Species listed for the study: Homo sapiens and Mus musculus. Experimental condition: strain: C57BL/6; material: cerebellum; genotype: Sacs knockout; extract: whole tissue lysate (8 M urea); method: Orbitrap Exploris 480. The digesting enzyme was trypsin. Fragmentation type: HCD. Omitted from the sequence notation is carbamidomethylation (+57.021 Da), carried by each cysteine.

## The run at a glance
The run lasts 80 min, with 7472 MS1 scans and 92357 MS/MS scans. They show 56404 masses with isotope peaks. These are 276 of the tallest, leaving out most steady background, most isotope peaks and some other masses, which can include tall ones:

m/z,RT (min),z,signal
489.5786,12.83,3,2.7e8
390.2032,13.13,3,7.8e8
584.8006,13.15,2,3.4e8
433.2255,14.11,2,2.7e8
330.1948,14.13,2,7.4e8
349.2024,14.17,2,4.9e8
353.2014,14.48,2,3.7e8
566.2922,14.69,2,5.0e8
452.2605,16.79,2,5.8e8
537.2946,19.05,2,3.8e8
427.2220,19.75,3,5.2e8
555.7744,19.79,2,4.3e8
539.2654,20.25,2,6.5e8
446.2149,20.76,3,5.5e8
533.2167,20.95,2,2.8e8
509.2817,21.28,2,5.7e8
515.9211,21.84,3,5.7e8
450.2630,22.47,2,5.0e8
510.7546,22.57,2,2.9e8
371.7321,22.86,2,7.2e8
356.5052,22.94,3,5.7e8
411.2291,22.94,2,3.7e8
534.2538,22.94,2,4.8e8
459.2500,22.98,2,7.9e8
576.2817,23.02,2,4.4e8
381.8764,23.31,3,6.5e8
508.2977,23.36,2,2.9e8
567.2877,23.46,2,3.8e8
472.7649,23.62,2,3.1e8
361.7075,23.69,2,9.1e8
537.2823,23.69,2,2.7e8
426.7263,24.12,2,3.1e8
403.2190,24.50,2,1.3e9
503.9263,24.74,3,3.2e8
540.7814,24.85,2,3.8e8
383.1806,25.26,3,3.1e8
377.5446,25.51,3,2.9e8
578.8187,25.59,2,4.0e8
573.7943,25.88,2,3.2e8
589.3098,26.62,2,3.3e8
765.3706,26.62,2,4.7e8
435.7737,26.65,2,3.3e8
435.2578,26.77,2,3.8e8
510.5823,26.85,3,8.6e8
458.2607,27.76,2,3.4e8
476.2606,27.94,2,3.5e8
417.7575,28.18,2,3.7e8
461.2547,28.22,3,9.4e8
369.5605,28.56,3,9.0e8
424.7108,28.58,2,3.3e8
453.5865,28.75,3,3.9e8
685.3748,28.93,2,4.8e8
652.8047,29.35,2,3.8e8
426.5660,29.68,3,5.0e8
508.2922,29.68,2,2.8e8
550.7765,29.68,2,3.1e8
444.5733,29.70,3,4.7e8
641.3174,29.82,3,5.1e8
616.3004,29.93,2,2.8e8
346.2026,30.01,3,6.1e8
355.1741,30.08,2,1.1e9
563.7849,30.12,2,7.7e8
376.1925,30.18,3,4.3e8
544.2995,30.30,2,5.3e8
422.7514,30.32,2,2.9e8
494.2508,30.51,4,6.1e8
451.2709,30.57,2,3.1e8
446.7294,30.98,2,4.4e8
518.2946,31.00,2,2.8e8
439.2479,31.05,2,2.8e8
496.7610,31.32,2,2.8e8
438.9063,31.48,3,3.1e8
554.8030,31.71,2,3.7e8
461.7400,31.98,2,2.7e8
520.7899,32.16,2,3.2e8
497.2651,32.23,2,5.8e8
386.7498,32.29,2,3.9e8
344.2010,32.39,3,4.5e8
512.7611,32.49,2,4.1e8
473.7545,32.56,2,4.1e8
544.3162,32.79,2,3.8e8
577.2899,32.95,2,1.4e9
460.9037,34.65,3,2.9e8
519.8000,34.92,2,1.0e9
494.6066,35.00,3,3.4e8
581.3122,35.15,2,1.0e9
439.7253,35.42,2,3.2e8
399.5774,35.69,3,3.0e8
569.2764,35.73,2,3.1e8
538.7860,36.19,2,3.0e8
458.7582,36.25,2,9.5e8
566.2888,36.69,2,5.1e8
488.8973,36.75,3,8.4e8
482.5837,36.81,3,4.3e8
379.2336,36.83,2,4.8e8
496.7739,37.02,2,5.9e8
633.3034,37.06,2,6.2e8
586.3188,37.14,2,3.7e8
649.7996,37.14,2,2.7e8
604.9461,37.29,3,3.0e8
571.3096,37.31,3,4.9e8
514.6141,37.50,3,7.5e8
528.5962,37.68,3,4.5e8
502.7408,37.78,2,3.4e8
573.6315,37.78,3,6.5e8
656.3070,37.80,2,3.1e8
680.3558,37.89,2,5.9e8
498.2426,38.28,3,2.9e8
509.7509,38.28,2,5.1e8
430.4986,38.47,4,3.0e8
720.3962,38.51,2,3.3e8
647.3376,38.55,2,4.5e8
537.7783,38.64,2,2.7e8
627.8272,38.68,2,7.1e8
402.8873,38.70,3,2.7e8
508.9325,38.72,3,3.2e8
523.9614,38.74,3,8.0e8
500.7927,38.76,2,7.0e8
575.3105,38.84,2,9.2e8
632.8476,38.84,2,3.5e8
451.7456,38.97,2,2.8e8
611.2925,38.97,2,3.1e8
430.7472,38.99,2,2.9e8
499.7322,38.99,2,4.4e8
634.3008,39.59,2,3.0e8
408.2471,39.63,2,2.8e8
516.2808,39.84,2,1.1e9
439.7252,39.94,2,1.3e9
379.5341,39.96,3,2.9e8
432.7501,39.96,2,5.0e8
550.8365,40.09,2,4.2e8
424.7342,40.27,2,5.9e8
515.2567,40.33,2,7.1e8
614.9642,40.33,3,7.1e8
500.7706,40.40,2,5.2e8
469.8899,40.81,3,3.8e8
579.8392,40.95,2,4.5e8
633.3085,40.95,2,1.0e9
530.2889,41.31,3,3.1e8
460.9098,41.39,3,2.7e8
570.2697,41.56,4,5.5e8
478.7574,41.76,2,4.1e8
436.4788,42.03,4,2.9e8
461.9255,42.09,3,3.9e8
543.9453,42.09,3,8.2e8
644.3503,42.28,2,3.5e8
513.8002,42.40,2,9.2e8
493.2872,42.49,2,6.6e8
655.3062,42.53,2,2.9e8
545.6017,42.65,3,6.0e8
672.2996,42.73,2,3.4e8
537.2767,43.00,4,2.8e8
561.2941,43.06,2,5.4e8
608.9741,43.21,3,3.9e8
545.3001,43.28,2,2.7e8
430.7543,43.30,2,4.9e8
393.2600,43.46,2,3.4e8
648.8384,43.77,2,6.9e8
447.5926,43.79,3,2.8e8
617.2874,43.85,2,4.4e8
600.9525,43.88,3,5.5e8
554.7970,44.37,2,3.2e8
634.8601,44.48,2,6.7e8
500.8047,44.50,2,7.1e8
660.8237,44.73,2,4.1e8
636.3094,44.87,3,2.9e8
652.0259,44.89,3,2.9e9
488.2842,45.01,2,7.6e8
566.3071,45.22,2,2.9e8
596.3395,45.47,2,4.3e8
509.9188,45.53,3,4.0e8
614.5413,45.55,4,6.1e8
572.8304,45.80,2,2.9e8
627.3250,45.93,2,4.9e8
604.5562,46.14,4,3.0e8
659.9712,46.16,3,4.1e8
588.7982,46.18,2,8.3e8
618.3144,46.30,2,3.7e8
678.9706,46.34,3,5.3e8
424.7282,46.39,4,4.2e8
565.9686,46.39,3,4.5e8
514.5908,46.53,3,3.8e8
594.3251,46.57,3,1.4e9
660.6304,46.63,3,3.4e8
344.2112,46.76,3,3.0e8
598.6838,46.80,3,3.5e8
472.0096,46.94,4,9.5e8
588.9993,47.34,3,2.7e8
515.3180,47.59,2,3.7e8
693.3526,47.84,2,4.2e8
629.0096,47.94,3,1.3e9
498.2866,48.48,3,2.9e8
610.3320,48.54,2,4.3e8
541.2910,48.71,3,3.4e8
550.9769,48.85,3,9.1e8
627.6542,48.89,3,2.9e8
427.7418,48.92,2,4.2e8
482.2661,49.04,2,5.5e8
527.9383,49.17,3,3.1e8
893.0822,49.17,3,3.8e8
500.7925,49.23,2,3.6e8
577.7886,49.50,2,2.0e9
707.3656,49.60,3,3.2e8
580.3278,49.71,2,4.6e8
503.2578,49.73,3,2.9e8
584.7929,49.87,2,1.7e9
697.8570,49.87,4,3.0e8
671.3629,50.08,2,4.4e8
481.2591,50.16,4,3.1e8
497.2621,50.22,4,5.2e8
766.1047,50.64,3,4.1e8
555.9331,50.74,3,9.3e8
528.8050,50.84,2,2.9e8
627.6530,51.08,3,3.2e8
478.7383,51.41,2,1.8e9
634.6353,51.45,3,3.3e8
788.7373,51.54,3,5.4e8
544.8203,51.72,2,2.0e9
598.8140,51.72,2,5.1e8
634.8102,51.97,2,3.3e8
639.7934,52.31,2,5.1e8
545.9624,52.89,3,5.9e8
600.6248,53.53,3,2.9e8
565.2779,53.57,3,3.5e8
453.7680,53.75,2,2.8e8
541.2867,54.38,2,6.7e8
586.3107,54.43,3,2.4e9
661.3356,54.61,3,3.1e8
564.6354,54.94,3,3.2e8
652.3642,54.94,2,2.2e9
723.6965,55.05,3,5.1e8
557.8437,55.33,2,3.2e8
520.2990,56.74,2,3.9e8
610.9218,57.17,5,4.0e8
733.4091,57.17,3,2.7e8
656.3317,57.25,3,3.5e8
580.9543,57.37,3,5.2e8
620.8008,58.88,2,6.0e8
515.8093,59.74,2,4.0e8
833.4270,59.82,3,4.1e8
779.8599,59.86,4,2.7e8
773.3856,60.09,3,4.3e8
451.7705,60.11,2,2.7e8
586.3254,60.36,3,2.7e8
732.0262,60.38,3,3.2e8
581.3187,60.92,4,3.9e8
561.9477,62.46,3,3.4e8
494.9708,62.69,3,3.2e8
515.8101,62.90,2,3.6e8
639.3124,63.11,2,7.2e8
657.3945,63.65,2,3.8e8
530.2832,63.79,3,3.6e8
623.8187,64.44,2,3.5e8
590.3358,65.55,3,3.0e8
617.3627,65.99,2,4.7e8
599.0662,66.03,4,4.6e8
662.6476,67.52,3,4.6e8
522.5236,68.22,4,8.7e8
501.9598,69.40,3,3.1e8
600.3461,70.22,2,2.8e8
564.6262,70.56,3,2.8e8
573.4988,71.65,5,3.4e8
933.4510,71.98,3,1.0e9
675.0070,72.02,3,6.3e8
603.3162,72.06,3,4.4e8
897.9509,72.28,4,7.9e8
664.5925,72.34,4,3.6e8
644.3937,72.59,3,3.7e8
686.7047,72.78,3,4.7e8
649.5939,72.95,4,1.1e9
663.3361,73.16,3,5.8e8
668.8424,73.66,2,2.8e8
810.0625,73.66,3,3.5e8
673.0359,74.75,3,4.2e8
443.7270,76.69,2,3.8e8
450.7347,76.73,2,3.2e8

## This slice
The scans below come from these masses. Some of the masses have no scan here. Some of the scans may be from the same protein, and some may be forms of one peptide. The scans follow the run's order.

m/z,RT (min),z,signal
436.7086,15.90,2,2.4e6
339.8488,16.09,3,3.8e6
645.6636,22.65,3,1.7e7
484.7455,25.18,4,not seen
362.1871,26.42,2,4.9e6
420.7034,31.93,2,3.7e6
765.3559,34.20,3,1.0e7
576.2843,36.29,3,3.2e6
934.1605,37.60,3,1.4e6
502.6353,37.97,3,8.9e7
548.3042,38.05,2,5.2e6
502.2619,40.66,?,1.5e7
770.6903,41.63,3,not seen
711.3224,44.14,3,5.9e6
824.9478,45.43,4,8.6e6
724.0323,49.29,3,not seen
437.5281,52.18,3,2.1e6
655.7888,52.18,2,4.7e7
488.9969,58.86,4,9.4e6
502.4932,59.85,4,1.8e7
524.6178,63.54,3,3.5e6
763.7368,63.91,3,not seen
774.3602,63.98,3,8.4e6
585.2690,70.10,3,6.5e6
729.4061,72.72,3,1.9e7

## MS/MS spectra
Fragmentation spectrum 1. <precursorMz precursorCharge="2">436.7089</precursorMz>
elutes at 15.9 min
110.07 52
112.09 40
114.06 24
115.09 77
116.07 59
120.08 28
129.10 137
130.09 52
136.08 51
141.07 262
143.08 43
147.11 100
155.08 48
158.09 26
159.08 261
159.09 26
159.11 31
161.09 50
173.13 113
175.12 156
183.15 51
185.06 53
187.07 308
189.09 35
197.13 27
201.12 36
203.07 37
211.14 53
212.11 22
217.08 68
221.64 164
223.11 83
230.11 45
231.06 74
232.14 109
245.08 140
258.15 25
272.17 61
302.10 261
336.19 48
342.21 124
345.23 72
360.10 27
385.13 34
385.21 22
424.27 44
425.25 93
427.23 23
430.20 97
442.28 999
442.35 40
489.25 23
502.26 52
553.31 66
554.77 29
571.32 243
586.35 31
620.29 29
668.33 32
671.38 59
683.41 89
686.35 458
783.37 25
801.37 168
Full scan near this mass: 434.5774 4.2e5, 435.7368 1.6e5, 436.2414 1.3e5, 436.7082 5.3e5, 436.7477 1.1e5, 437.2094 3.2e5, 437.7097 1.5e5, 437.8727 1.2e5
Best hit: ADDEPLGR (99%)
Source protein: Peptidyl-prolyl cis-trans isomerase A (Ppia, P17742)
Fragment assignments: y4 (442.28) | y6 (686.35) | b2 (187.07) | a2 (159.08) | b3 (302.10) | y5 (571.32) | y7 (801.37) | y4²⁺ (221.64) | y1 (175.12) | internal-DE (245.08) | y2 (232.14) | y4-NH3 (425.25) | internal-DD (231.06) | y3 (345.23) | internal-DE-CO (217.08) | y5-H2O (553.31) | internal-PL (211.14) | internal-PL-CO (183.15) | y4-H2O (424.27) | R-NH3 immonium (112.09) | internal-DD-CO (203.07) | y6-H2O (668.33) | internal-DDE (360.10) | y1-NH3 (158.09) | y7-H2O (783.37)

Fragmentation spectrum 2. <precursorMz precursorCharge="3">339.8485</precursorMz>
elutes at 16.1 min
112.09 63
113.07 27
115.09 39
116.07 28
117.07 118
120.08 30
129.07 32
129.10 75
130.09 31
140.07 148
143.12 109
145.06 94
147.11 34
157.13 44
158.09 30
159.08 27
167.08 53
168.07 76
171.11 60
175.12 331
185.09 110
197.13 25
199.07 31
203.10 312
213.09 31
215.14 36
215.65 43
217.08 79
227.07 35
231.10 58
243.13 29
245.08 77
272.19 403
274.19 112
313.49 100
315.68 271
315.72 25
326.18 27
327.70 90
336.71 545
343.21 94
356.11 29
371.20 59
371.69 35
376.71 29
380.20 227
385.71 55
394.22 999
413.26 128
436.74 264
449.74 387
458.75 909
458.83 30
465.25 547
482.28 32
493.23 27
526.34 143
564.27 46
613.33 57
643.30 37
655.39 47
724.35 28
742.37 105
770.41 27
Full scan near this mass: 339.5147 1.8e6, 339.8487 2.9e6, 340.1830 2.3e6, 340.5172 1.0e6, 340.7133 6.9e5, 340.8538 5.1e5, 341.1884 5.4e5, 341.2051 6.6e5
Best hit: TEDELRVR (99%)
Source protein: Methylglutaconyl-CoA hydratase, mitochondrial (Auh, Q9JLZ3)
Fragment assignments: y6²⁺ (394.22) | y7²⁺ (458.75) | y5²⁺ (336.71) | y4²⁺ (272.19) | y7-H2O²⁺ (449.74) | y1 (175.12) | a2 (203.10) | y4-NH3 (526.34) | y3-NH3 (413.26) | y2 (274.19) | y5-H2O²⁺ (327.70) | internal-ED-CO (217.08) | internal-ED (245.08) | R-NH3 immonium (112.09) | b2 (231.10) | y6-NH3²⁺ (385.71) | y5-NH3 (655.39) | y3²⁺ (215.65) | internal-EL-CO (215.14) | internal-ED-H2O (227.07) | b2-H2O (213.09) | y1-NH3 (158.09) | internal-EL (243.13) | y6-NH3 (770.41)

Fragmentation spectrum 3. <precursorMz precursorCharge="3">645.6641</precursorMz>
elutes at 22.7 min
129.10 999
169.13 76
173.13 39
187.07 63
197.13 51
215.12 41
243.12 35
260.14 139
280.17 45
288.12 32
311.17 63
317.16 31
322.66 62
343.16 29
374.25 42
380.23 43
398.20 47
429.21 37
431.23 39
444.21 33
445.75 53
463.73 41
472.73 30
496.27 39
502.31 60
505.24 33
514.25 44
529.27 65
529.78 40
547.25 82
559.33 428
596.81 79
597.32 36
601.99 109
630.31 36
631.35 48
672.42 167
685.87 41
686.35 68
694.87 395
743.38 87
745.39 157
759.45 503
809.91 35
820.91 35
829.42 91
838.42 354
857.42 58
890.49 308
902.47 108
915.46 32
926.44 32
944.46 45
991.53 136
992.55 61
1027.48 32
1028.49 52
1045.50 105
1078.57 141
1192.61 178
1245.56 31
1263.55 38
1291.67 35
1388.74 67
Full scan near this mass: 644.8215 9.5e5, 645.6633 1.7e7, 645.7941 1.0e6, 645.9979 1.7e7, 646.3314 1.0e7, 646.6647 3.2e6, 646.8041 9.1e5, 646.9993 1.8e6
Best hit: MKGETPVNSTMSIGQARK (99%)
Source protein: Guanine nucleotide-binding protein G(I)/G(S)/G(O) subunit gamma-3 (Gng3, P63216)
Fragment assignments: y1-H2O (129.10) | y7 (759.45) | y5 (559.33) | y13²⁺ (694.87) | y16²⁺ (838.42) | y8 (890.49) | y11 (1192.61) | y6 (672.42) | y14²⁺ (745.39) | y10 (1078.57) | b2 (260.14) | y9 (991.53) | y17³⁺ (601.99) | y17²⁺ (902.47) | b10 (1045.50) | y16-H2O²⁺ (829.42) | b7 (743.38) | b5 (547.25) | y11²⁺ (596.81) | internal-PV-CO (169.13) | y13-NH3²⁺ (686.35) | y13 (1388.74) | internal-GE (187.07) | internal-PVN (311.17) | b6²⁺ (322.66) | y4 (502.31) | b8 (857.42) | y8²⁺ (445.75) | internal-PV (197.13) | internal-PVNS (398.20) | y5²⁺ (280.17) | b9 (944.46) | b10-H2O²⁺ (514.25) | y7²⁺ (380.23) | y3 (374.25) | b9-H2O²⁺ (463.73) | y13-H2O²⁺ (685.87) | y9²⁺ (496.27) | b8²⁺ (429.21) | y15²⁺ (809.91) | b2-NH3 (243.12) | y12 (1291.67) | b10-H2O (1027.48) | b9-H2O (926.44) | internal-GET (288.12) | b12-H2O (1245.56) | b3 (317.16) | b9²⁺ (472.73)

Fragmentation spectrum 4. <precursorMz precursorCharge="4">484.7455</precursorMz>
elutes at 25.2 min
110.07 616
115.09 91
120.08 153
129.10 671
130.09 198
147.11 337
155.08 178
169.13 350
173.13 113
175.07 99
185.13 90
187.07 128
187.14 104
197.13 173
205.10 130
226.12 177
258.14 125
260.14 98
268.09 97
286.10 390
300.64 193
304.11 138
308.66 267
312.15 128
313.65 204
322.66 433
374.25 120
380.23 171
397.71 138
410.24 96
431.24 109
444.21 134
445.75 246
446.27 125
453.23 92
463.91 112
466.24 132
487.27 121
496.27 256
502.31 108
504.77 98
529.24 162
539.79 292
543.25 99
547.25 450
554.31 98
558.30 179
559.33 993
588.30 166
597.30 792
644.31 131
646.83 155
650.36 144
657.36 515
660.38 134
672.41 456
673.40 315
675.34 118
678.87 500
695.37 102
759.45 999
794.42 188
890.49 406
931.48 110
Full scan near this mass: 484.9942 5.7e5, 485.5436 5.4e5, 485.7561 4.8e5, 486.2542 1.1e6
Against scan 3, this peptide measures about 0.98 Da heavier. The peaks in common include scan 3's y4, y5, y6, y7, y7²⁺, y8, y8²⁺ and y9²⁺. Shifted by that mass, divided by the ion's charge: scan 3's y11²⁺ to 597.30, y13²⁺ to 695.37.
Best hit: MKGETPVN(+0.98)STMSIGQARK (99%)
Source protein: Guanine nucleotide-binding protein G(I)/G(S)/G(O) subunit gamma-3 (Gng3, P63216)
Fragment assignments: y7 (759.45) | y5 (559.33) | y11²⁺ (597.30) | y1-H2O (129.10) | y6 (672.41) | b5 (547.25) | b6²⁺ (322.66) | y8 (890.49) | internal-N(+0.98)ST-H2O (286.10) | internal-PV-CO (169.13) | y1 (147.11) | y10²⁺ (539.79) | y9²⁺ (496.27) | y8²⁺ (445.75) | b6-H2O²⁺ (313.65) | y1-NH3 (130.09) | internal-PV (197.13) | y7²⁺ (380.23) | y11-H2O²⁺ (588.30) | b5-H2O (529.24) | y12²⁺ (646.83) | internal-N(+0.98)ST (304.11) | b6 (644.31) | internal-GE (187.07) | internal-PVN(+0.98) (312.15) | internal-SIG (258.14) | y9-H2O²⁺ (487.27) | y3 (374.25) | y13³⁺ (463.91) | y4 (502.31) | y13²⁺ (695.37)

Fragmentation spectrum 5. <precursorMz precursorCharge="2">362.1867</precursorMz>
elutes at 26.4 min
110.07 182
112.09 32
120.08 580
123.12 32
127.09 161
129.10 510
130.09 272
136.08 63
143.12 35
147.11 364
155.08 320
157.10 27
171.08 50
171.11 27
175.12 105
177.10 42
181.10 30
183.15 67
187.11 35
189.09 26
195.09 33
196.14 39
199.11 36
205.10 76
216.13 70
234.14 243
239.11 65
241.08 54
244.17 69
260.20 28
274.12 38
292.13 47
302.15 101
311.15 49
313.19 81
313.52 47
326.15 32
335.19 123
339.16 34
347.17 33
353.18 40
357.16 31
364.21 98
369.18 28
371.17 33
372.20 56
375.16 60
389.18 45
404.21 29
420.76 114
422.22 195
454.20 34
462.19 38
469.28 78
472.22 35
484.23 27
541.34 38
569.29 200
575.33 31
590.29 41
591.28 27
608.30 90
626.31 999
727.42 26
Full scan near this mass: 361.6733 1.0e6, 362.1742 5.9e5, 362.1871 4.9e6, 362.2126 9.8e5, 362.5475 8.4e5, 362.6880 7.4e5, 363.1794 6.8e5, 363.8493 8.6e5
Best hit: PGFSTSK (99%)
Source protein: Isovaleryl-CoA dehydrogenase, mitochondrial (Ivd, Q9JHI5)
Fragment assignments: y6 (626.31) | F immonium (120.08) | y1-H2O (129.10) | y1 (147.11) | b2 (155.08) | y1-NH3 (130.09) | y2 (234.14) | y5 (569.29) | y4 (422.22) | a2 (127.09) | y3 (335.19) | b3 (302.15) | y6-H2O (608.30) | internal-GF (205.10) | y2-H2O (216.13) | internal-ST-H2O (171.08) | internal-GFS (292.13) | b4 (389.18) | internal-GF-CO (177.10) | p-H2O²⁺ (353.18) | internal-GFS-H2O (274.12) | b5-H2O (472.22) | b4-H2O (371.17) | y4-H2O (404.21) | internal-ST (189.09)

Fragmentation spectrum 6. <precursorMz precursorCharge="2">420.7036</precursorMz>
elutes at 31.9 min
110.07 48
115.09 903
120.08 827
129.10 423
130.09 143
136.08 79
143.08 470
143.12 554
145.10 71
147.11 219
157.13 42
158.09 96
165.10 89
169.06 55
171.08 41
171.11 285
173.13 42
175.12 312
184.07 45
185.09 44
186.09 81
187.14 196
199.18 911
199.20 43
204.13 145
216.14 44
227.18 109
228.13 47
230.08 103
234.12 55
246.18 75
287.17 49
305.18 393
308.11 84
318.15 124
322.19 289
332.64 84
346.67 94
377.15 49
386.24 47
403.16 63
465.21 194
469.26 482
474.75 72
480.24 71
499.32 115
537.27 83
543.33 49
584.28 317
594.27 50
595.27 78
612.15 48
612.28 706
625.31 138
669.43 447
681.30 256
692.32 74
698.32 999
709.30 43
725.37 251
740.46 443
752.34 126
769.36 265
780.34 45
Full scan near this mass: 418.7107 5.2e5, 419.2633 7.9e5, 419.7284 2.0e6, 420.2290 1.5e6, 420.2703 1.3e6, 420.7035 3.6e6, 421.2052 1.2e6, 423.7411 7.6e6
Best hit: AANDFFR (99%)
Source protein: Mitochondrial glutamate carrier 1 (Slc25a22, Q9D6M3) (or a close relative)
Fragment assignments: y5 (698.32) | a2 (115.09) | F immonium (120.08) | y3 (469.26) | b2 (143.08) | y4 (584.28) | y1 (175.12) | y2 (322.19) | y6 (769.36) | y5-NH3 (681.30) | y6-NH3 (752.34) | internal-ND (230.08) | y1-NH3 (158.09) | internal-AN (186.09) | internal-NDF (377.15)

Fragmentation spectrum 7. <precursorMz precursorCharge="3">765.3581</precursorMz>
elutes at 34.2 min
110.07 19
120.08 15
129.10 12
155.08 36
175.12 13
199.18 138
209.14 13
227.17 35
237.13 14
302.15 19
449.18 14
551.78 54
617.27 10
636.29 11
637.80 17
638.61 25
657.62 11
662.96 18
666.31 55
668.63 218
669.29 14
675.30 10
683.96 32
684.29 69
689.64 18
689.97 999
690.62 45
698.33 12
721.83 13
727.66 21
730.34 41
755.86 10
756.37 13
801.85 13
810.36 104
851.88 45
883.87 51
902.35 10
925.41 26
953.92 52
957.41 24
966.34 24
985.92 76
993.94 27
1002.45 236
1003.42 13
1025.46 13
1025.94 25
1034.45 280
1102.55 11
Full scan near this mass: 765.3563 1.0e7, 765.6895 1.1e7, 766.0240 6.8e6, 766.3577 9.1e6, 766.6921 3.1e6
Best hit: IIPGFM(+15.99)CQGGDFTRHNGTGGR (99%)
Source protein: Peptidyl-prolyl cis-trans isomerase A (Ppia, P17742)
Fragment assignments: y19³⁺ (689.97) | y19²⁺ (1034.45) | b9-H2O (1002.45) | a2 (199.18) | y15²⁺ (810.36) | y18²⁺ (985.92) | y13²⁺ (666.31) | y10²⁺ (551.78) | y18-CH4SO²⁺ (953.92) | y16²⁺ (883.87) | y16-CH4SO²⁺ (851.88) | y14²⁺ (730.34) | internal-PG (155.08) | b2 (227.17) | y17-CH4SO²⁺ (925.41) | y19-NH3²⁺ (1025.94) | y17²⁺ (957.41) | y20³⁺ (727.66) | internal-PGF (302.15) | H immonium (110.07) | y12²⁺ (637.80) | F immonium (120.08) | internal-PGFM(+15.99) (449.18) | y14-NH3²⁺ (721.83) | y1 (175.12) | y15-NH3²⁺ (801.85) | y7 (698.33) | y10 (1102.55) | y18³⁺ (657.62)

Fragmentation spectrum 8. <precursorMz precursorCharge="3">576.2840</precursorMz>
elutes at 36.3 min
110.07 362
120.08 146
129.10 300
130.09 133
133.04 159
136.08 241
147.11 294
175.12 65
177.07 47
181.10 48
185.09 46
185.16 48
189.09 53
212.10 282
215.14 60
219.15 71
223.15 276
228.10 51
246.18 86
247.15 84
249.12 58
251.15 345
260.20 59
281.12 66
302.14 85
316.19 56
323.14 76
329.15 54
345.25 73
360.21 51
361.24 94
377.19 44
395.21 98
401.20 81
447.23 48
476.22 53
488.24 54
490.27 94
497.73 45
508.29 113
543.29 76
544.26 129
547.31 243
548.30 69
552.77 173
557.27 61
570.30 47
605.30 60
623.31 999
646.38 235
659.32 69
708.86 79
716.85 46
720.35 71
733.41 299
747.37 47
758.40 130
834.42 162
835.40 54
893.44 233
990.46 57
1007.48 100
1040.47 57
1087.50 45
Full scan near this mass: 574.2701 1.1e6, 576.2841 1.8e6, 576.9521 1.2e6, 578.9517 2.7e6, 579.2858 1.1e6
Best hit: HIGSIDPNCSVSDVVK (99%)
Source protein: [Pyruvate dehydrogenase (acetyl-transferring)] kinase isozyme 2, mitochondrial (Pdk2, Q9JK42)
Fragment assignments: b6 (623.31) | H immonium (110.07) | b2 (251.15) | y1-H2O (129.10) | y7 (733.41) | y1 (147.11) | internal-PN (212.10) | a2 (223.15) | y5 (547.31) | y6 (646.38) | y8 (893.44) | y10²⁺ (552.77) | b8 (834.42) | C(cam) immonium (133.04) | y1-NH3 (130.09) | y10-NH3²⁺ (544.26) | b5 (508.29) | y9 (1007.48) | b4 (395.21) | b5-H2O (490.27) | y2 (246.18) | internal-VSD (302.14) | internal-VSDV (401.20) | y3 (345.25) | b6-H2O (605.30) | y9-NH3 (990.46) | y8²⁺ (447.23) | y10-NH3 (1087.50) | b9²⁺ (497.73) | b4-H2O (377.19)

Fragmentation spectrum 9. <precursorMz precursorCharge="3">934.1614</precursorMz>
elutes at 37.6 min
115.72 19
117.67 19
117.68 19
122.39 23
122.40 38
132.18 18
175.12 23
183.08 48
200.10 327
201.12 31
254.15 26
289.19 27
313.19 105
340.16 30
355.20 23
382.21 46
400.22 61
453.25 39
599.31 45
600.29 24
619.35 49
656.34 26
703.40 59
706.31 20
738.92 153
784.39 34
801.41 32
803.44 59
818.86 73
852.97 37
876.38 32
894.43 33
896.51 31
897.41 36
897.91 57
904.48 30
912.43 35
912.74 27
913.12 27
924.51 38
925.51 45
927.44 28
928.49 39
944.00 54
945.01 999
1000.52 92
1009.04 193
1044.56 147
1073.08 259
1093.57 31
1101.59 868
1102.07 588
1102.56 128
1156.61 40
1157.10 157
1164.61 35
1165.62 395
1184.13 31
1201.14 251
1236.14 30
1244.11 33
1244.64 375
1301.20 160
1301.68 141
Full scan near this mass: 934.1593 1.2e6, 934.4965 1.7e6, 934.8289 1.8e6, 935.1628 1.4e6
Best hit: AQLSAQGGAQPSVEAPAPPRPTATQLTR (99%)
Source protein: Mitochondrial glutamate carrier 1 (Slc25a22, Q9D6M3)
Fragment assignments: y18²⁺ (945.01) | y22²⁺ (1101.59) | y23²⁺ (1165.62) | y25²⁺ (1244.64) | b2 (200.10) | y21²⁺ (1073.08) | y24²⁺ (1201.14) | y19²⁺ (1009.04) | y26²⁺ (1301.20) | y23-NH3²⁺ (1157.10) | y14²⁺ (738.92) | y20²⁺ (1044.56) | b3 (313.19) | y19-NH3²⁺ (1000.52) | b4 (400.22) | y13²⁺ (703.40) | y15²⁺ (803.44) | y11²⁺ (619.35) | b2-NH3 (183.08) | b4-H2O (382.21) | b6 (599.31) | y23-H2O²⁺ (1156.61) | p-NH3³⁺ (928.49) | b5-H2O (453.25) | y16²⁺ (852.97) | b9 (784.39) | internal-LS (201.12) | y25-NH3²⁺ (1236.14) | b7 (656.34) | y1 (175.12)

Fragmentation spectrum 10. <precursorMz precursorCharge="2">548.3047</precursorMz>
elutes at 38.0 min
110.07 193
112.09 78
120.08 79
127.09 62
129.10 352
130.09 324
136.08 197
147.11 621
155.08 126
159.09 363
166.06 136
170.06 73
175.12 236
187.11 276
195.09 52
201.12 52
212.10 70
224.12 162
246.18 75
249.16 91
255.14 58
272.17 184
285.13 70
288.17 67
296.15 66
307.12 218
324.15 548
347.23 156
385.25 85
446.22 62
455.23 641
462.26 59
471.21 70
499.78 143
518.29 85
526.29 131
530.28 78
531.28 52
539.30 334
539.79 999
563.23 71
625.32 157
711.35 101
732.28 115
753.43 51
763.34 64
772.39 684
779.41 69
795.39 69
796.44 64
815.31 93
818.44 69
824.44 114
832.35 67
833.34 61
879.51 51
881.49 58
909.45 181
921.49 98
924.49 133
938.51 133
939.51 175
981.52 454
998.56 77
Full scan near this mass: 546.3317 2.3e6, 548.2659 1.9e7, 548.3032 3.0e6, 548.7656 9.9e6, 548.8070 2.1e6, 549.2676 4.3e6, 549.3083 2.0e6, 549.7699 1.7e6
Best hit: PGGGGTQRLPR (99%)
Source protein: Methylglutaconyl-CoA hydratase, mitochondrial (Auh, Q9JLZ3)
Fragment assignments: p-NH3²⁺ (539.79) | y10-NH3 (981.52) | p-H2O²⁺ (539.30) | y1 (175.12) | y2 (272.17) | y10²⁺ (499.78) | y9-NH3 (924.49) | b2 (155.08) | b9 (824.44) | b8 (711.35) | b10 (921.49) | y3 (385.25) | R-NH3 immonium (112.09) | y10 (998.56) | b3 (212.10) | a9 (796.44) | a2 (127.09) | y9-H2O²⁺ (462.26) | y2-NH3 (255.14) | y6-NH3 (753.43)

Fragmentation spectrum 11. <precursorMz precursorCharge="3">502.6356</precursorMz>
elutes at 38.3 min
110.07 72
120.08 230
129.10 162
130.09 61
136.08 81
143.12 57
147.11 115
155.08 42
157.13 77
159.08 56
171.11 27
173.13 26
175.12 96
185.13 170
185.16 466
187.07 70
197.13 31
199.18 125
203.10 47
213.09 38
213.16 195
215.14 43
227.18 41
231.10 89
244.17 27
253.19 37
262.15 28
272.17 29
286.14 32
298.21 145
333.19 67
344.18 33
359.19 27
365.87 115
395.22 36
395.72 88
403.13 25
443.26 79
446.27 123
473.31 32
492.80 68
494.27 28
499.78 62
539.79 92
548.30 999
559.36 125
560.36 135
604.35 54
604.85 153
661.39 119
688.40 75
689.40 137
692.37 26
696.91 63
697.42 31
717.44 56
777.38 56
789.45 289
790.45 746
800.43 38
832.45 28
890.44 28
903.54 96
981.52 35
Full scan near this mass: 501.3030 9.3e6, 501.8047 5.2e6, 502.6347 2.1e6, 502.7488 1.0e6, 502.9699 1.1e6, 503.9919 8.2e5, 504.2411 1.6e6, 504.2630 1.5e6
Compared with scan 10, the neutral mass is about 410.29 Da heavier. The peaks in common include that scan's y1, y2 and y10²⁺.
Best hit: LAIIPGGGGTQRLPR (99%)
Source protein: Methylglutaconyl-CoA hydratase, mitochondrial (Auh, Q9JLZ3)
Fragment assignments: y11²⁺ (548.30) | b2 (185.13) | y12²⁺ (604.85) | b3 (298.21) | y13²⁺ (661.39) | y1 (175.12) | y11-NH3²⁺ (539.79) | a2 (157.13) | y14-NH3²⁺ (688.40) | y14²⁺ (696.91) | y10²⁺ (499.78) | y10-NH3 (981.52) | y2 (272.17)
Apparently also in the isolation window: VLTEIIASR (2+), giving b2 (213.16) | y2 (262.15) | y3 (333.19) | y4 (446.27) | y5 (559.36) | y7 (789.45)

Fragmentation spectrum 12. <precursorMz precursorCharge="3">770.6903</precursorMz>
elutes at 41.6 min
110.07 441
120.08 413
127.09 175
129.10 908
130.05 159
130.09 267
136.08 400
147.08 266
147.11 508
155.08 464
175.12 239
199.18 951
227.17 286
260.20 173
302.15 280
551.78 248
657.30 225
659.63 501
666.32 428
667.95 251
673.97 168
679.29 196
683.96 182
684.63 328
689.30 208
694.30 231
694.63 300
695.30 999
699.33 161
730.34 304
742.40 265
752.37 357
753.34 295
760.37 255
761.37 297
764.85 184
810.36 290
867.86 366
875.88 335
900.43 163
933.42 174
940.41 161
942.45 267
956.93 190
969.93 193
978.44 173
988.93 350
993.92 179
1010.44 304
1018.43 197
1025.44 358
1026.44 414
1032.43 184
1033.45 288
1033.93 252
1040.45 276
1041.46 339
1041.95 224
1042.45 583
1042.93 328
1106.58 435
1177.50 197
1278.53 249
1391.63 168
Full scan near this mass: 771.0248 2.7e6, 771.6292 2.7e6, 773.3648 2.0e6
Best hit: IIPGFM(+31.99)CQGGDFTRHNGTGGR (30%) or something unlisted (70%)
Source protein: Peptidyl-prolyl cis-trans isomerase A (Ppia, P17742), if the peptide is right
Fragment assignments: y19³⁺ (695.30) | a2 (199.18) | y19²⁺ (1042.45) | H immonium (110.07) | y13²⁺ (666.32) | F immonium (120.08) | y14²⁺ (730.34) | y15²⁺ (810.36) | y19-H2O²⁺ (1033.45) | b2 (227.17) | internal-PGF (302.15) | y19-NH3²⁺ (1033.93) | y10²⁺ (551.78) | y1 (175.12) | y13-H2O²⁺ (657.30) | b9-H2O (1018.43) | y18²⁺ (993.92)

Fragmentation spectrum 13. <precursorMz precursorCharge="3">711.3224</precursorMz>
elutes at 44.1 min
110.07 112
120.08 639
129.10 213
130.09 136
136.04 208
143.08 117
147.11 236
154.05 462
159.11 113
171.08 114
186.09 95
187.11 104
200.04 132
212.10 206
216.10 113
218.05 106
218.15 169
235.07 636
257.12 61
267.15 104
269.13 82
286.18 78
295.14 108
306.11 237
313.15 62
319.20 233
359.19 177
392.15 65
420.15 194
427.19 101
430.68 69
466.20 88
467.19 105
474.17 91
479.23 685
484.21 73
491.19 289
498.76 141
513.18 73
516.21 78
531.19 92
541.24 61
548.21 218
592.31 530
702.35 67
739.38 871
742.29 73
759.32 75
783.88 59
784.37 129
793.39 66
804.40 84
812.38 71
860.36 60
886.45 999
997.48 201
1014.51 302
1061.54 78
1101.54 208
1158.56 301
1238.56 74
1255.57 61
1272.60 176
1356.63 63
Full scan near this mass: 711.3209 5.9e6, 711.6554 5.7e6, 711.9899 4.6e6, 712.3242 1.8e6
Best hit: SM(+15.99)ANAGPNTNGSQFFICTAK (99%)
Source protein: Peptidyl-prolyl cis-trans isomerase A (Ppia, P17742) (or a close relative)
Fragment assignments: y7 (886.45) | y6 (739.38) | y4 (479.23) | F immonium (120.08) | b2 (235.07) | y5 (592.31) | y8 (1014.51) | y10 (1158.56) | b5 (491.19) | b3 (306.11) | y1 (147.11) | y3 (319.20) | b6 (548.21) | y1-H2O (129.10) | y9 (1101.54) | internal-PN (212.10) | y8-NH3 (997.48) | b4 (420.15) | y11 (1272.60) | y2 (218.15) | y8-H2O²⁺ (498.76) | y1-NH3 (130.09) | y14-NH3²⁺ (784.37) | b2-CH4SO (171.08) | internal-NT (216.10) | internal-FF (295.14) | internal-FF-CO (267.15) | b5-CH4SO (427.19) | internal-AN (186.09) | b6-NH3 (531.19) | b5-NH3 (474.17) | internal-GPN (269.13) | b8 (759.32) | b6-CH4SO (484.21) | y15-H2O²⁺ (812.38) | y12-NH3 (1356.63) | internal-PNT (313.15) | internal-ANA (257.12) | y11-NH3 (1255.57) | b9 (860.36)

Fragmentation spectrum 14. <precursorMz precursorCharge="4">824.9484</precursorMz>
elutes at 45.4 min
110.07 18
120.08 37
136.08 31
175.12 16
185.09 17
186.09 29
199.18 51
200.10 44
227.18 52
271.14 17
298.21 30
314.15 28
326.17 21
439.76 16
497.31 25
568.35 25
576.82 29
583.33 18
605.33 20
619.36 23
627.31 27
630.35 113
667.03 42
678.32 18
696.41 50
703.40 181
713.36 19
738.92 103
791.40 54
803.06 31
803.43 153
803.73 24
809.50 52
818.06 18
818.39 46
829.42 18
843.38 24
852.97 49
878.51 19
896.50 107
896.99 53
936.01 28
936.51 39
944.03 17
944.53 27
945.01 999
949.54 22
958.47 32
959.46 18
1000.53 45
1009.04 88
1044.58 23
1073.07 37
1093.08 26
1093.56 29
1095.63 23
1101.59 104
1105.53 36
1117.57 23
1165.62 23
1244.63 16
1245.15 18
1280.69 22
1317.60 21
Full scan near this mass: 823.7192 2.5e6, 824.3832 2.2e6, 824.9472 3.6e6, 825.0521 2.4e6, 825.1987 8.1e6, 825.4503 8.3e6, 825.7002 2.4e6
Compared with scan 9, the neutral mass is about 496.30 Da heavier. Recurring here: that scan's y16²⁺, y18²⁺, y19²⁺, y20²⁺, y21²⁺, y22²⁺, y23²⁺ and y25²⁺. Shifted by that mass: that scan's b2 to 696.41 (b7 here), b3 to 809.50 (b8 here), b6 to 1095.63 (b11 here), b9 to 1280.69 (b14 here).
Best hit: ILAAQAQLSAQGGAQPSVEAPAPPRPTATQLTR (99%)
Source protein: Mitochondrial glutamate carrier 1 (Slc25a22, Q9D6M3)
Fragment assignments: y18²⁺ (945.01) | y13²⁺ (703.40) | y15²⁺ (803.43) | y18³⁺ (630.35) | y17²⁺ (896.50) | y22²⁺ (1101.59) | y14²⁺ (738.92) | y19²⁺ (1009.04) | b8 (809.50) | b2 (227.18) | a2 (199.18) | b7 (696.41) | y16²⁺ (852.97) | y30³⁺ (1000.53) | internal-AQ (200.10) | y18-NH3²⁺ (936.51) | y21²⁺ (1073.07) | b3 (298.21) | internal-QG (186.09) | internal-AQGG (314.15) | y18-H2O²⁺ (936.01) | y22-NH3²⁺ (1093.08) | b6 (568.35) | b5 (497.31) | b11 (1095.63) | y11²⁺ (619.36) | y20²⁺ (1044.58) | y23²⁺ (1165.62) | b14 (1280.69) | b10-H2O (949.54) | b9-H2O (878.51) | b26-H2O²⁺ (1245.15) | internal-PS (185.09) | internal-AAQ (271.14) | y25²⁺ (1244.63) | y1 (175.12)

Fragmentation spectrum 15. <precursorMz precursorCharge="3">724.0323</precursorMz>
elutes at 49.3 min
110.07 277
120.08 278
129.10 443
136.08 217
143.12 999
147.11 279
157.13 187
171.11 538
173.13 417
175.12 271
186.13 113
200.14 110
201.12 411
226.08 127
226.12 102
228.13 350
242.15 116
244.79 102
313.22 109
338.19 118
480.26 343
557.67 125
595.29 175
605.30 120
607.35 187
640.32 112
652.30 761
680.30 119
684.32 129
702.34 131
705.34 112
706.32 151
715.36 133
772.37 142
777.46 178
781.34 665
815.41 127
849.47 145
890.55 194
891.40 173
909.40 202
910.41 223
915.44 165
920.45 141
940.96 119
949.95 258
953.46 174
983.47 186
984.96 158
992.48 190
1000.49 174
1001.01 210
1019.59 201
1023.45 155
Best hit: AVGLISHVLEQNQEGDAAYR (99%)
Source protein: Methylglutaconyl-CoA hydratase, mitochondrial (Auh, Q9JLZ3)
Fragment assignments: a2 (143.12) | y6 (652.30) | y7 (781.34) | b2 (171.11) | internal-IS-CO (173.13) | internal-IS (201.12) | b3 (228.13) | y4 (480.26) | H immonium (110.07) | y1 (175.12) | Y immonium (136.08) | y8 (909.40) | b10 (1019.59) | b9 (890.55) | b8 (777.46) | y5 (595.29) | y18²⁺ (1000.49) | y8-H2O (891.40) | y16²⁺ (915.44) | y9 (1023.45) | y2 (338.19) | a3 (200.14)

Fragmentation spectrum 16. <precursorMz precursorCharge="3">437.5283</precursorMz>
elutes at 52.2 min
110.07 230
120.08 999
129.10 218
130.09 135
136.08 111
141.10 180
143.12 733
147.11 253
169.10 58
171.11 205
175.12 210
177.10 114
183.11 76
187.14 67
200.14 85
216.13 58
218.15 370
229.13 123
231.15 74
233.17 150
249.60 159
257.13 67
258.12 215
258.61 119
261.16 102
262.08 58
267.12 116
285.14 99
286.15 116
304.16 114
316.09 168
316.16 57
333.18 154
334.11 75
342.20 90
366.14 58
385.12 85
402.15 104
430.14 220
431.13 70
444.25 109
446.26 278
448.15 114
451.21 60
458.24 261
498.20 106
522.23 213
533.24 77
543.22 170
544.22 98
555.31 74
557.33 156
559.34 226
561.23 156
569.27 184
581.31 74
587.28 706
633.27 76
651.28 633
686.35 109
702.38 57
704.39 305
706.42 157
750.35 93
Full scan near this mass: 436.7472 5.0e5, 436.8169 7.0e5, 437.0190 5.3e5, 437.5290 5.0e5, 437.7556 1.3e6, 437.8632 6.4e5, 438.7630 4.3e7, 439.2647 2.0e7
Best hit: EGM(+15.99)NIVEAM(+15.99)ER (99%)
Source protein: Peptidyl-prolyl cis-trans isomerase A (Ppia, P17742)
Fragment assignments: y5-CH4SO (587.28) | y5 (651.28) | y4-CH4SO (458.24) | b4-H2O (430.14) | y4 (522.23) | y1 (175.12) | b5-H2O (543.22) | b3-H2O (316.09) | b5 (561.23) | y2-H2O (286.15) | b4 (448.15) | y2 (304.16) | y6-CH4SO (686.35) | y6 (750.35) | internal-IVE (342.20) | a5 (533.24) | y5-H2O (633.27) | b3 (334.11)

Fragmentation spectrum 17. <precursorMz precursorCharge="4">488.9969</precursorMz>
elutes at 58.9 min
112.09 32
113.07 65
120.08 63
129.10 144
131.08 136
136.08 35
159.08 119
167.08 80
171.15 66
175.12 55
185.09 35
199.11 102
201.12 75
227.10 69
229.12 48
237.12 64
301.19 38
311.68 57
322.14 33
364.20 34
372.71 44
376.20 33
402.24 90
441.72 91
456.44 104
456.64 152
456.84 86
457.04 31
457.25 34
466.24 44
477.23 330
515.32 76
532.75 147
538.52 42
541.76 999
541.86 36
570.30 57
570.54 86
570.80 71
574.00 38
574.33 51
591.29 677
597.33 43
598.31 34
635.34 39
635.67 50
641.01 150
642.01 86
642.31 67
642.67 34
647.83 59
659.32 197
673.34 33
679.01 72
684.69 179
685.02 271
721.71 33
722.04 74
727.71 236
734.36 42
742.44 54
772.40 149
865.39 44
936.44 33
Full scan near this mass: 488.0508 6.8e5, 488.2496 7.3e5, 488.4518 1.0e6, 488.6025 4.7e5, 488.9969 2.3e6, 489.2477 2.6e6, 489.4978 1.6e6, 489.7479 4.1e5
Best hit: VKEGMNIVEAMERFGSR (98%)
Source protein: Peptidyl-prolyl cis-trans isomerase A (Ppia, P17742)
Fragment assignments: y9²⁺ (541.76) | y10²⁺ (591.29) | y8²⁺ (477.23) | b6 (659.32) | b7 (772.40) | y9-H2O²⁺ (532.75) | b4-NH3²⁺ (199.11) | y7²⁺ (441.72) | internal-VE-CO (201.12) | F immonium (120.08) | y11²⁺ (647.83) | y5²⁺ (311.68) | y1 (175.12) | internal-VE (229.12) | y4 (466.24) | y7-NH3 (865.39) | y6-NH3 (734.36) | y8-NH3 (936.44) | y6²⁺ (376.20) | R-NH3 immonium (112.09)

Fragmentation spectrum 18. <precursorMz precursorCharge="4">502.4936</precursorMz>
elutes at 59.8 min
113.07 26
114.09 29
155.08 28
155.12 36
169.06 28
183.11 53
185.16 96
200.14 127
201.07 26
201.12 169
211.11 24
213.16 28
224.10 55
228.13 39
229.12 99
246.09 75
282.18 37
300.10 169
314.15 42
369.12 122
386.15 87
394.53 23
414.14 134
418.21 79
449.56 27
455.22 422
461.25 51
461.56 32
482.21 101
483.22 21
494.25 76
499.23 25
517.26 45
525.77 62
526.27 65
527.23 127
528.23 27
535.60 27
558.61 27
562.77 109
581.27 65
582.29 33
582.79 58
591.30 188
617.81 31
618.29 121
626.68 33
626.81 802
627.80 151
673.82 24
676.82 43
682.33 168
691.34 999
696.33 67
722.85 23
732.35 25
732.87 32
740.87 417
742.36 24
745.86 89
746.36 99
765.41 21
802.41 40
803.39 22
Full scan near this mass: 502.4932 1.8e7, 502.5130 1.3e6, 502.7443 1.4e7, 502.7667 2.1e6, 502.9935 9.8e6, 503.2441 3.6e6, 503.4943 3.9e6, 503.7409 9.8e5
Best hit: (-18.01)-EGMNIVEAMERFGSRNGK (75%) or something unlisted (25%)
Source protein: Peptidyl-prolyl cis-trans isomerase A (Ppia, P17742), if the peptide is right
Fragment assignments: y12²⁺ (691.34) | y11²⁺ (626.81) | y13²⁺ (740.87) | y10²⁺ (591.30) | internal-VE-CO (201.12) | b3 (300.10) | y12-H2O²⁺ (682.33) | b4 (414.14) | internal-NI-CO (200.14) | b5 (527.23) | y11-NH3²⁺ (618.29) | internal-VE (229.12) | internal-IV-CO (185.16) | a4 (386.15) | y11³⁺ (418.21) | y13³⁺ (494.25) | internal-MN (246.09) | y9²⁺ isotope (526.27) | y9²⁺ (525.77) | y10-NH3²⁺ (582.79) | y8²⁺ (461.25) | y9-NH3²⁺ (517.26) | internal-NI (228.13) | y10-H2O²⁺ (582.29) | y11-H2O²⁺ (617.81) | internal-IV (213.16) | b2 (169.06) | y13-NH3²⁺ (732.35) | internal-VE-H2O (211.11) | y10³⁺ (394.53) | y7 (765.41)

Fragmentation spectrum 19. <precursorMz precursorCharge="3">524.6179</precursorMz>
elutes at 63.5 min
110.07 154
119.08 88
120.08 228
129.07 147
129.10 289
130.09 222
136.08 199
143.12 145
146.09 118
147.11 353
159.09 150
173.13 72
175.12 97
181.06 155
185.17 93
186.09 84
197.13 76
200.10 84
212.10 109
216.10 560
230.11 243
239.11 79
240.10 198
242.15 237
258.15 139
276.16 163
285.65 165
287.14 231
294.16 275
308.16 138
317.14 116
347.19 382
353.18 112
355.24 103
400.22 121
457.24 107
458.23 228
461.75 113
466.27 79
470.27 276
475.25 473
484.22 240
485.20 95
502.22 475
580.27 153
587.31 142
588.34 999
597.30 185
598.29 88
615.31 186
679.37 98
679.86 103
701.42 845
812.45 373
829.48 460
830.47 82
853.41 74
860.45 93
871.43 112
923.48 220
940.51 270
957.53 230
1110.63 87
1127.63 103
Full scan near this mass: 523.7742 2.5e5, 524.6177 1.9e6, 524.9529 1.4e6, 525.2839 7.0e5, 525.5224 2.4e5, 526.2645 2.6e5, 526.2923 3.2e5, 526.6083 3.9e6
Best hit: SQTQGIQQLLQAEK (99%)
Source protein: V-type proton ATPase subunit G 2 (Atp6v1g2, Q9WTT4)
Fragment assignments: y5 (588.34) | y6 (701.42) | b2 (216.10) | b5 (502.22) | y4 (475.25) | y7 (829.48) | y3 (347.19) | y7-NH3 (812.45) | y1 (147.11) | y1-H2O (129.10) | y8-H2O²⁺ (470.27) | y8-NH3 (940.51) | internal-QT (230.11) | b5-H2O (484.22) | internal-IQ (242.15) | internal-TQG (287.14) | y8 (957.53) | y4-NH3 (458.23) | y1-NH3 (130.09) | b6 (615.31) | b6-H2O (597.30) | y2 (276.16) | y2-H2O (258.15) | internal-TQGI (400.22) | b3 (317.14) | b8 (871.43) | internal-QT-H2O (212.10) | y4-H2O (457.24) | b5-NH3 (485.20) | y10-NH3 (1110.63) | internal-QA (200.10) | internal-QG (186.09) | b8-H2O (853.41)

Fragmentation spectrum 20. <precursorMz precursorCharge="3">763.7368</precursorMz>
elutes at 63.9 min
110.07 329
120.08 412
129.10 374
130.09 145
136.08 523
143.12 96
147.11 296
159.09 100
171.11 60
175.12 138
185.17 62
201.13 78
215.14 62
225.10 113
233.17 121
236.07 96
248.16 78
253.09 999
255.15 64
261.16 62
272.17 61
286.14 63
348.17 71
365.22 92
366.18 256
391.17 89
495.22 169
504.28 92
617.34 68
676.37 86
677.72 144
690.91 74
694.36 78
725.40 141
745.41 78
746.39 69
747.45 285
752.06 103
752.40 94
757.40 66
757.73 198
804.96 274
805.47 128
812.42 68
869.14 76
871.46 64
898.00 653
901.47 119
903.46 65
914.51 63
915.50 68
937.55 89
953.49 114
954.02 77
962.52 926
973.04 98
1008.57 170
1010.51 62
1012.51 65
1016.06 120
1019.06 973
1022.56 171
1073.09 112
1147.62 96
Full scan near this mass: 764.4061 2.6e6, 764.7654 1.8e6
Best hit: DHLEWDLTVSRPLNVELPR (99%)
Source protein: Protein-serine O-palmitoleoyltransferase porcupine (Porcn, Q9JJJ7)
Fragment assignments: b2 (253.09) | y17²⁺ (1019.06) | y16²⁺ (962.52) | y15²⁺ (898.00) | H immonium (110.07) | y13²⁺ (747.45) | y14²⁺ (804.96) | b3 (366.18) | p-H2O³⁺ (757.73) | b4 (495.22) | y18³⁺ (725.40) | y1 (175.12) | a2 (225.10) | W immonium (159.09) | y8 (937.55) | internal-TV (201.13) | y12²⁺ (690.91) | b3-H2O (348.17) | y2-NH3 (255.15) | internal-LT (215.14) | y2 (272.17)

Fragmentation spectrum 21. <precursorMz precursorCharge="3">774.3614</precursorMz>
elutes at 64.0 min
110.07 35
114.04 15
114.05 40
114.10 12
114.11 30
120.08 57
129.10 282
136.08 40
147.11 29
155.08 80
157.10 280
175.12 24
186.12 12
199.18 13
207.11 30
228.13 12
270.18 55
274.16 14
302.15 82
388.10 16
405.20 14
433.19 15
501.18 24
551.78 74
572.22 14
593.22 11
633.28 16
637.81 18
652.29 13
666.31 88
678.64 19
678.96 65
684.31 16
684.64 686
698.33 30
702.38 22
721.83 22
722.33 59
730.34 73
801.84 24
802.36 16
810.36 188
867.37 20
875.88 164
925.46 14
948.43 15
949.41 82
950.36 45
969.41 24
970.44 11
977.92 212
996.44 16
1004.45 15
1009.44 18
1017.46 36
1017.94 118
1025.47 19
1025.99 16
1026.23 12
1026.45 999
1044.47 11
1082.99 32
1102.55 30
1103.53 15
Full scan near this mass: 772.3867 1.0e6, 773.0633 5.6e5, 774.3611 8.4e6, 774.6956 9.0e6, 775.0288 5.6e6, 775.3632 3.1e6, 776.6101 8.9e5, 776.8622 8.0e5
Against scan 7, this peptide measures about 27.01 Da heavier. The peaks in common include that scan's y1, y7, y10, y10²⁺, y12²⁺, y13²⁺, y14²⁺ and y15²⁺.
Best hit: (+43.01)-IIPGFMCQGGDFTRHNGTGGR (85%) or something unlisted (15%)
Source protein: Peptidyl-prolyl cis-trans isomerase A (Ppia, P17742)
Fragment assignments: y19²⁺ (1026.45) | y19³⁺ (684.64) | a1 (129.10) | b1 (157.10) | y18²⁺ (977.92) | y15²⁺ (810.36) | y16²⁺ (875.88) | y19-NH3²⁺ (1017.94) | y13²⁺ (666.31) | internal-PGF (302.15) | y17²⁺ (949.41) | internal-PG (155.08) | y10²⁺ (551.78) | y14²⁺ (730.34) | y20³⁺ (722.33) | F immonium (120.08) | b2 (270.18) | H immonium (110.07) | y20²⁺ (1082.99) | y7 (698.33) | y10 (1102.55) | y18-NH3²⁺ (969.41) | y15-NH3²⁺ (801.84) | y1 (175.12) | y14-NH3²⁺ (721.83) | y16-NH3²⁺ (867.37) | y12²⁺ (637.81) | internal-PGFM (433.19) | y18³⁺ (652.29) | internal-PGFMC (593.22)

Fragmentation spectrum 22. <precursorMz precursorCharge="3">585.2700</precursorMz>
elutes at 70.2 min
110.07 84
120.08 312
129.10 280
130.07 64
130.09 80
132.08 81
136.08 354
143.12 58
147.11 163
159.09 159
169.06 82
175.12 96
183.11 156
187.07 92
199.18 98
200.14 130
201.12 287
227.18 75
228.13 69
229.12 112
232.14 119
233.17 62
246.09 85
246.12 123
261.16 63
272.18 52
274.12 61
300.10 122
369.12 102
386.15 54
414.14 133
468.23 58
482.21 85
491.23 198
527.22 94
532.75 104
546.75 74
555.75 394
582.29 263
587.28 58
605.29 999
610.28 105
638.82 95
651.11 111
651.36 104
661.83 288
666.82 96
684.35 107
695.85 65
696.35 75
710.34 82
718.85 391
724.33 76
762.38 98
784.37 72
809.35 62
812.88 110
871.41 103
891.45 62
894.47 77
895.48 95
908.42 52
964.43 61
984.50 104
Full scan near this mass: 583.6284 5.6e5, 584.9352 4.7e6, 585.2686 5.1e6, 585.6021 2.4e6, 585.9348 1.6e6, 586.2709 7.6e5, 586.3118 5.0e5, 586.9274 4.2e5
Best hit: EGMNIVEAMERFGS(+27.99)R (80%) or something unlisted (20%)
Source protein: Peptidyl-prolyl cis-trans isomerase A (Ppia, P17742), if the peptide is right
Fragment assignments: y10²⁺ (605.29) | y9²⁺ (555.75) | y12²⁺ (718.85) | F immonium (120.08) | y11²⁺ (661.83) | internal-VE-CO (201.12) | y8²⁺ (491.23) | b4-H2O (414.14) | internal-NI-CO (200.14) | b3-H2O (300.10) | internal-VE (229.12) | y14²⁺ (812.88) | y1 (175.12) | b5-H2O (527.22) | b2 (187.07) | internal-MN (246.09) | b2-H2O (169.06) | y12-NH3²⁺ (710.34) | b13-NH3²⁺ (724.33) | y9-H2O²⁺ (546.75) | y13²⁺ (784.37) | internal-NI (228.13) | y8-NH3 (964.43)

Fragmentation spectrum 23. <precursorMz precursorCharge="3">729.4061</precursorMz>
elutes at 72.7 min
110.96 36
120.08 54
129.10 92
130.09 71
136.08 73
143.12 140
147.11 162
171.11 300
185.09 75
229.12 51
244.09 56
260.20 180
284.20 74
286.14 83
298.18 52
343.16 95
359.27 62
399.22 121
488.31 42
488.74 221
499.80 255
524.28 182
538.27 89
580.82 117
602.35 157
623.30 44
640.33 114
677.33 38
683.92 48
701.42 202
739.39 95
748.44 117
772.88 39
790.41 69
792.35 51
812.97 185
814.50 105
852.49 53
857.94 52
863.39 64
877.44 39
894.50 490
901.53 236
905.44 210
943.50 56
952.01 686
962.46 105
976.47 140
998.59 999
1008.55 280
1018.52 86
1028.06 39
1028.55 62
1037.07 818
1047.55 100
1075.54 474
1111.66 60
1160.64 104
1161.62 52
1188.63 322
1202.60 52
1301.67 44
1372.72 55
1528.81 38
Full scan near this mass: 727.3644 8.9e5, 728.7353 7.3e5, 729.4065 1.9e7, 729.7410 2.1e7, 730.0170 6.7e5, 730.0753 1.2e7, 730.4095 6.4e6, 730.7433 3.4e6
Best hit: LGLDYEERVLPSIVNEVLK (99%)
Source protein: Prohibitin-2 (Phb2, O35129)
Fragment assignments: y9 (998.59) | y18²⁺ (1037.07) | y16²⁺ (952.01) | y15²⁺ (894.50) | b9 (1075.54) | b10 (1188.63) | b2 (171.11) | y17²⁺ (1008.55) | y9²⁺ (499.80) | y8 (901.53) | b8²⁺ (488.74) | y6 (701.42) | y14²⁺ (812.97) | y2 (260.20) | y1 (147.11) | y5 (602.35) | b8 (976.47) | a2 (143.12) | b4 (399.22) | y13²⁺ (748.44) | internal-PSIVNE (640.33) | y7 (814.50) | a10 (1160.64) | a9 (1047.55) | internal-VNE (343.16) | y1-H2O (129.10) | b9²⁺ (538.27) | internal-GLD (286.14) | internal-PS (185.09) | b3 (284.20) | Y immonium (136.08) | y1-NH3 (130.09) | y3 (359.27) | y18-NH3²⁺ (1028.55) | y10 (1111.66) | y16-NH3²⁺ (943.50) | internal-NE (244.09) | b12 (1372.72) | internal-LPS (298.18) | internal-LD (229.12) | y12²⁺ (683.92) | y4 (488.31) | y18-H2O²⁺ (1028.06)

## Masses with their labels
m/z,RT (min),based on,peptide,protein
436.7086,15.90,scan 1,ADDEPLGR,Ppia
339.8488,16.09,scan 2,TEDELRVR,Auh
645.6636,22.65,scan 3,MKGETPVNSTMSIGQARK,Gng3
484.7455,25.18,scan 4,MKGETPVN(+0.98)STMSIGQARK,Gng3
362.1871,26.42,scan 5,PGFSTSK,Ivd
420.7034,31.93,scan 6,AANDFFR,Slc25a22 (or a close relative)
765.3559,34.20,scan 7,IIPGFM(+15.99)CQGGDFTRHNGTGGR,Ppia
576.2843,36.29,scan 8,HIGSIDPNCSVSDVVK,Pdk2
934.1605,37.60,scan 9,AQLSAQGGAQPSVEAPAPPRPTATQLTR,Slc25a22
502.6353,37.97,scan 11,LAIIPGGGGTQRLPR,Auh
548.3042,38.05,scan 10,PGGGGTQRLPR,Auh
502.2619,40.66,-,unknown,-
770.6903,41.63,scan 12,IIPGFM(+31.99)CQGGDFTRHNGTGGR (only a guess),"Ppia, if the peptide is right"
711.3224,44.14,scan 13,SM(+15.99)ANAGPNTNGSQFFICTAK,Ppia (or a close relative)
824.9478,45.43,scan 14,ILAAQAQLSAQGGAQPSVEAPAPPRPTATQLTR,Slc25a22
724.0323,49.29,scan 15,AVGLISHVLEQNQEGDAAYR,Auh
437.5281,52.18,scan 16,EGM(+15.99)NIVEAM(+15.99)ER,Ppia
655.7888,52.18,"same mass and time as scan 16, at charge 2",EGM(+15.99)NIVEAM(+15.99)ER,Ppia
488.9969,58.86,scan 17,VKEGMNIVEAMERFGSR,Ppia
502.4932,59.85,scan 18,(-18.01)-EGMNIVEAMERFGSRNGK (uncertain),"Ppia, if the peptide is right"
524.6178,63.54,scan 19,SQTQGIQQLLQAEK,Atp6v1g2
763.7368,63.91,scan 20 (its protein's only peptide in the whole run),DHLEWDLTVSRPLNVELPR,Porcn (rests on one peptide)
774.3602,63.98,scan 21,(+43.01)-IIPGFMCQGGDFTRHNGTGGR,Ppia
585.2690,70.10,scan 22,EGMNIVEAMERFGS(+27.99)R (uncertain),"Ppia, if the peptide is right"
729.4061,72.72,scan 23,LGLDYEERVLPSIVNEVLK,Phb2

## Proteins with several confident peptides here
- Scans 1, 7, 13, 16, 17 and 21: 5 peptides of Peptidyl-prolyl cis-trans isomerase A (Ppia, P17742). These scans cover residues 12-19, 56-76, 99-118 and 132-148 of its 164 residues. 1 of the peptides could also come from a close relative. Scans 12, 18 and 22 may belong here too.
- Scans 2, 10, 11 and 15: 4 peptides of Methylglutaconyl-CoA hydratase, mitochondrial (Auh, Q9JLZ3). These scans cover residues 48-55, 187-201 and 225-244 of its 314 residues.
- Scans 6, 9 and 14: 3 peptides of Mitochondrial glutamate carrier 1 (Slc25a22, Q9D6M3). These scans cover residues 85-91 and 143-175 of its 323 residues. 1 of the peptides could also come from a close relative.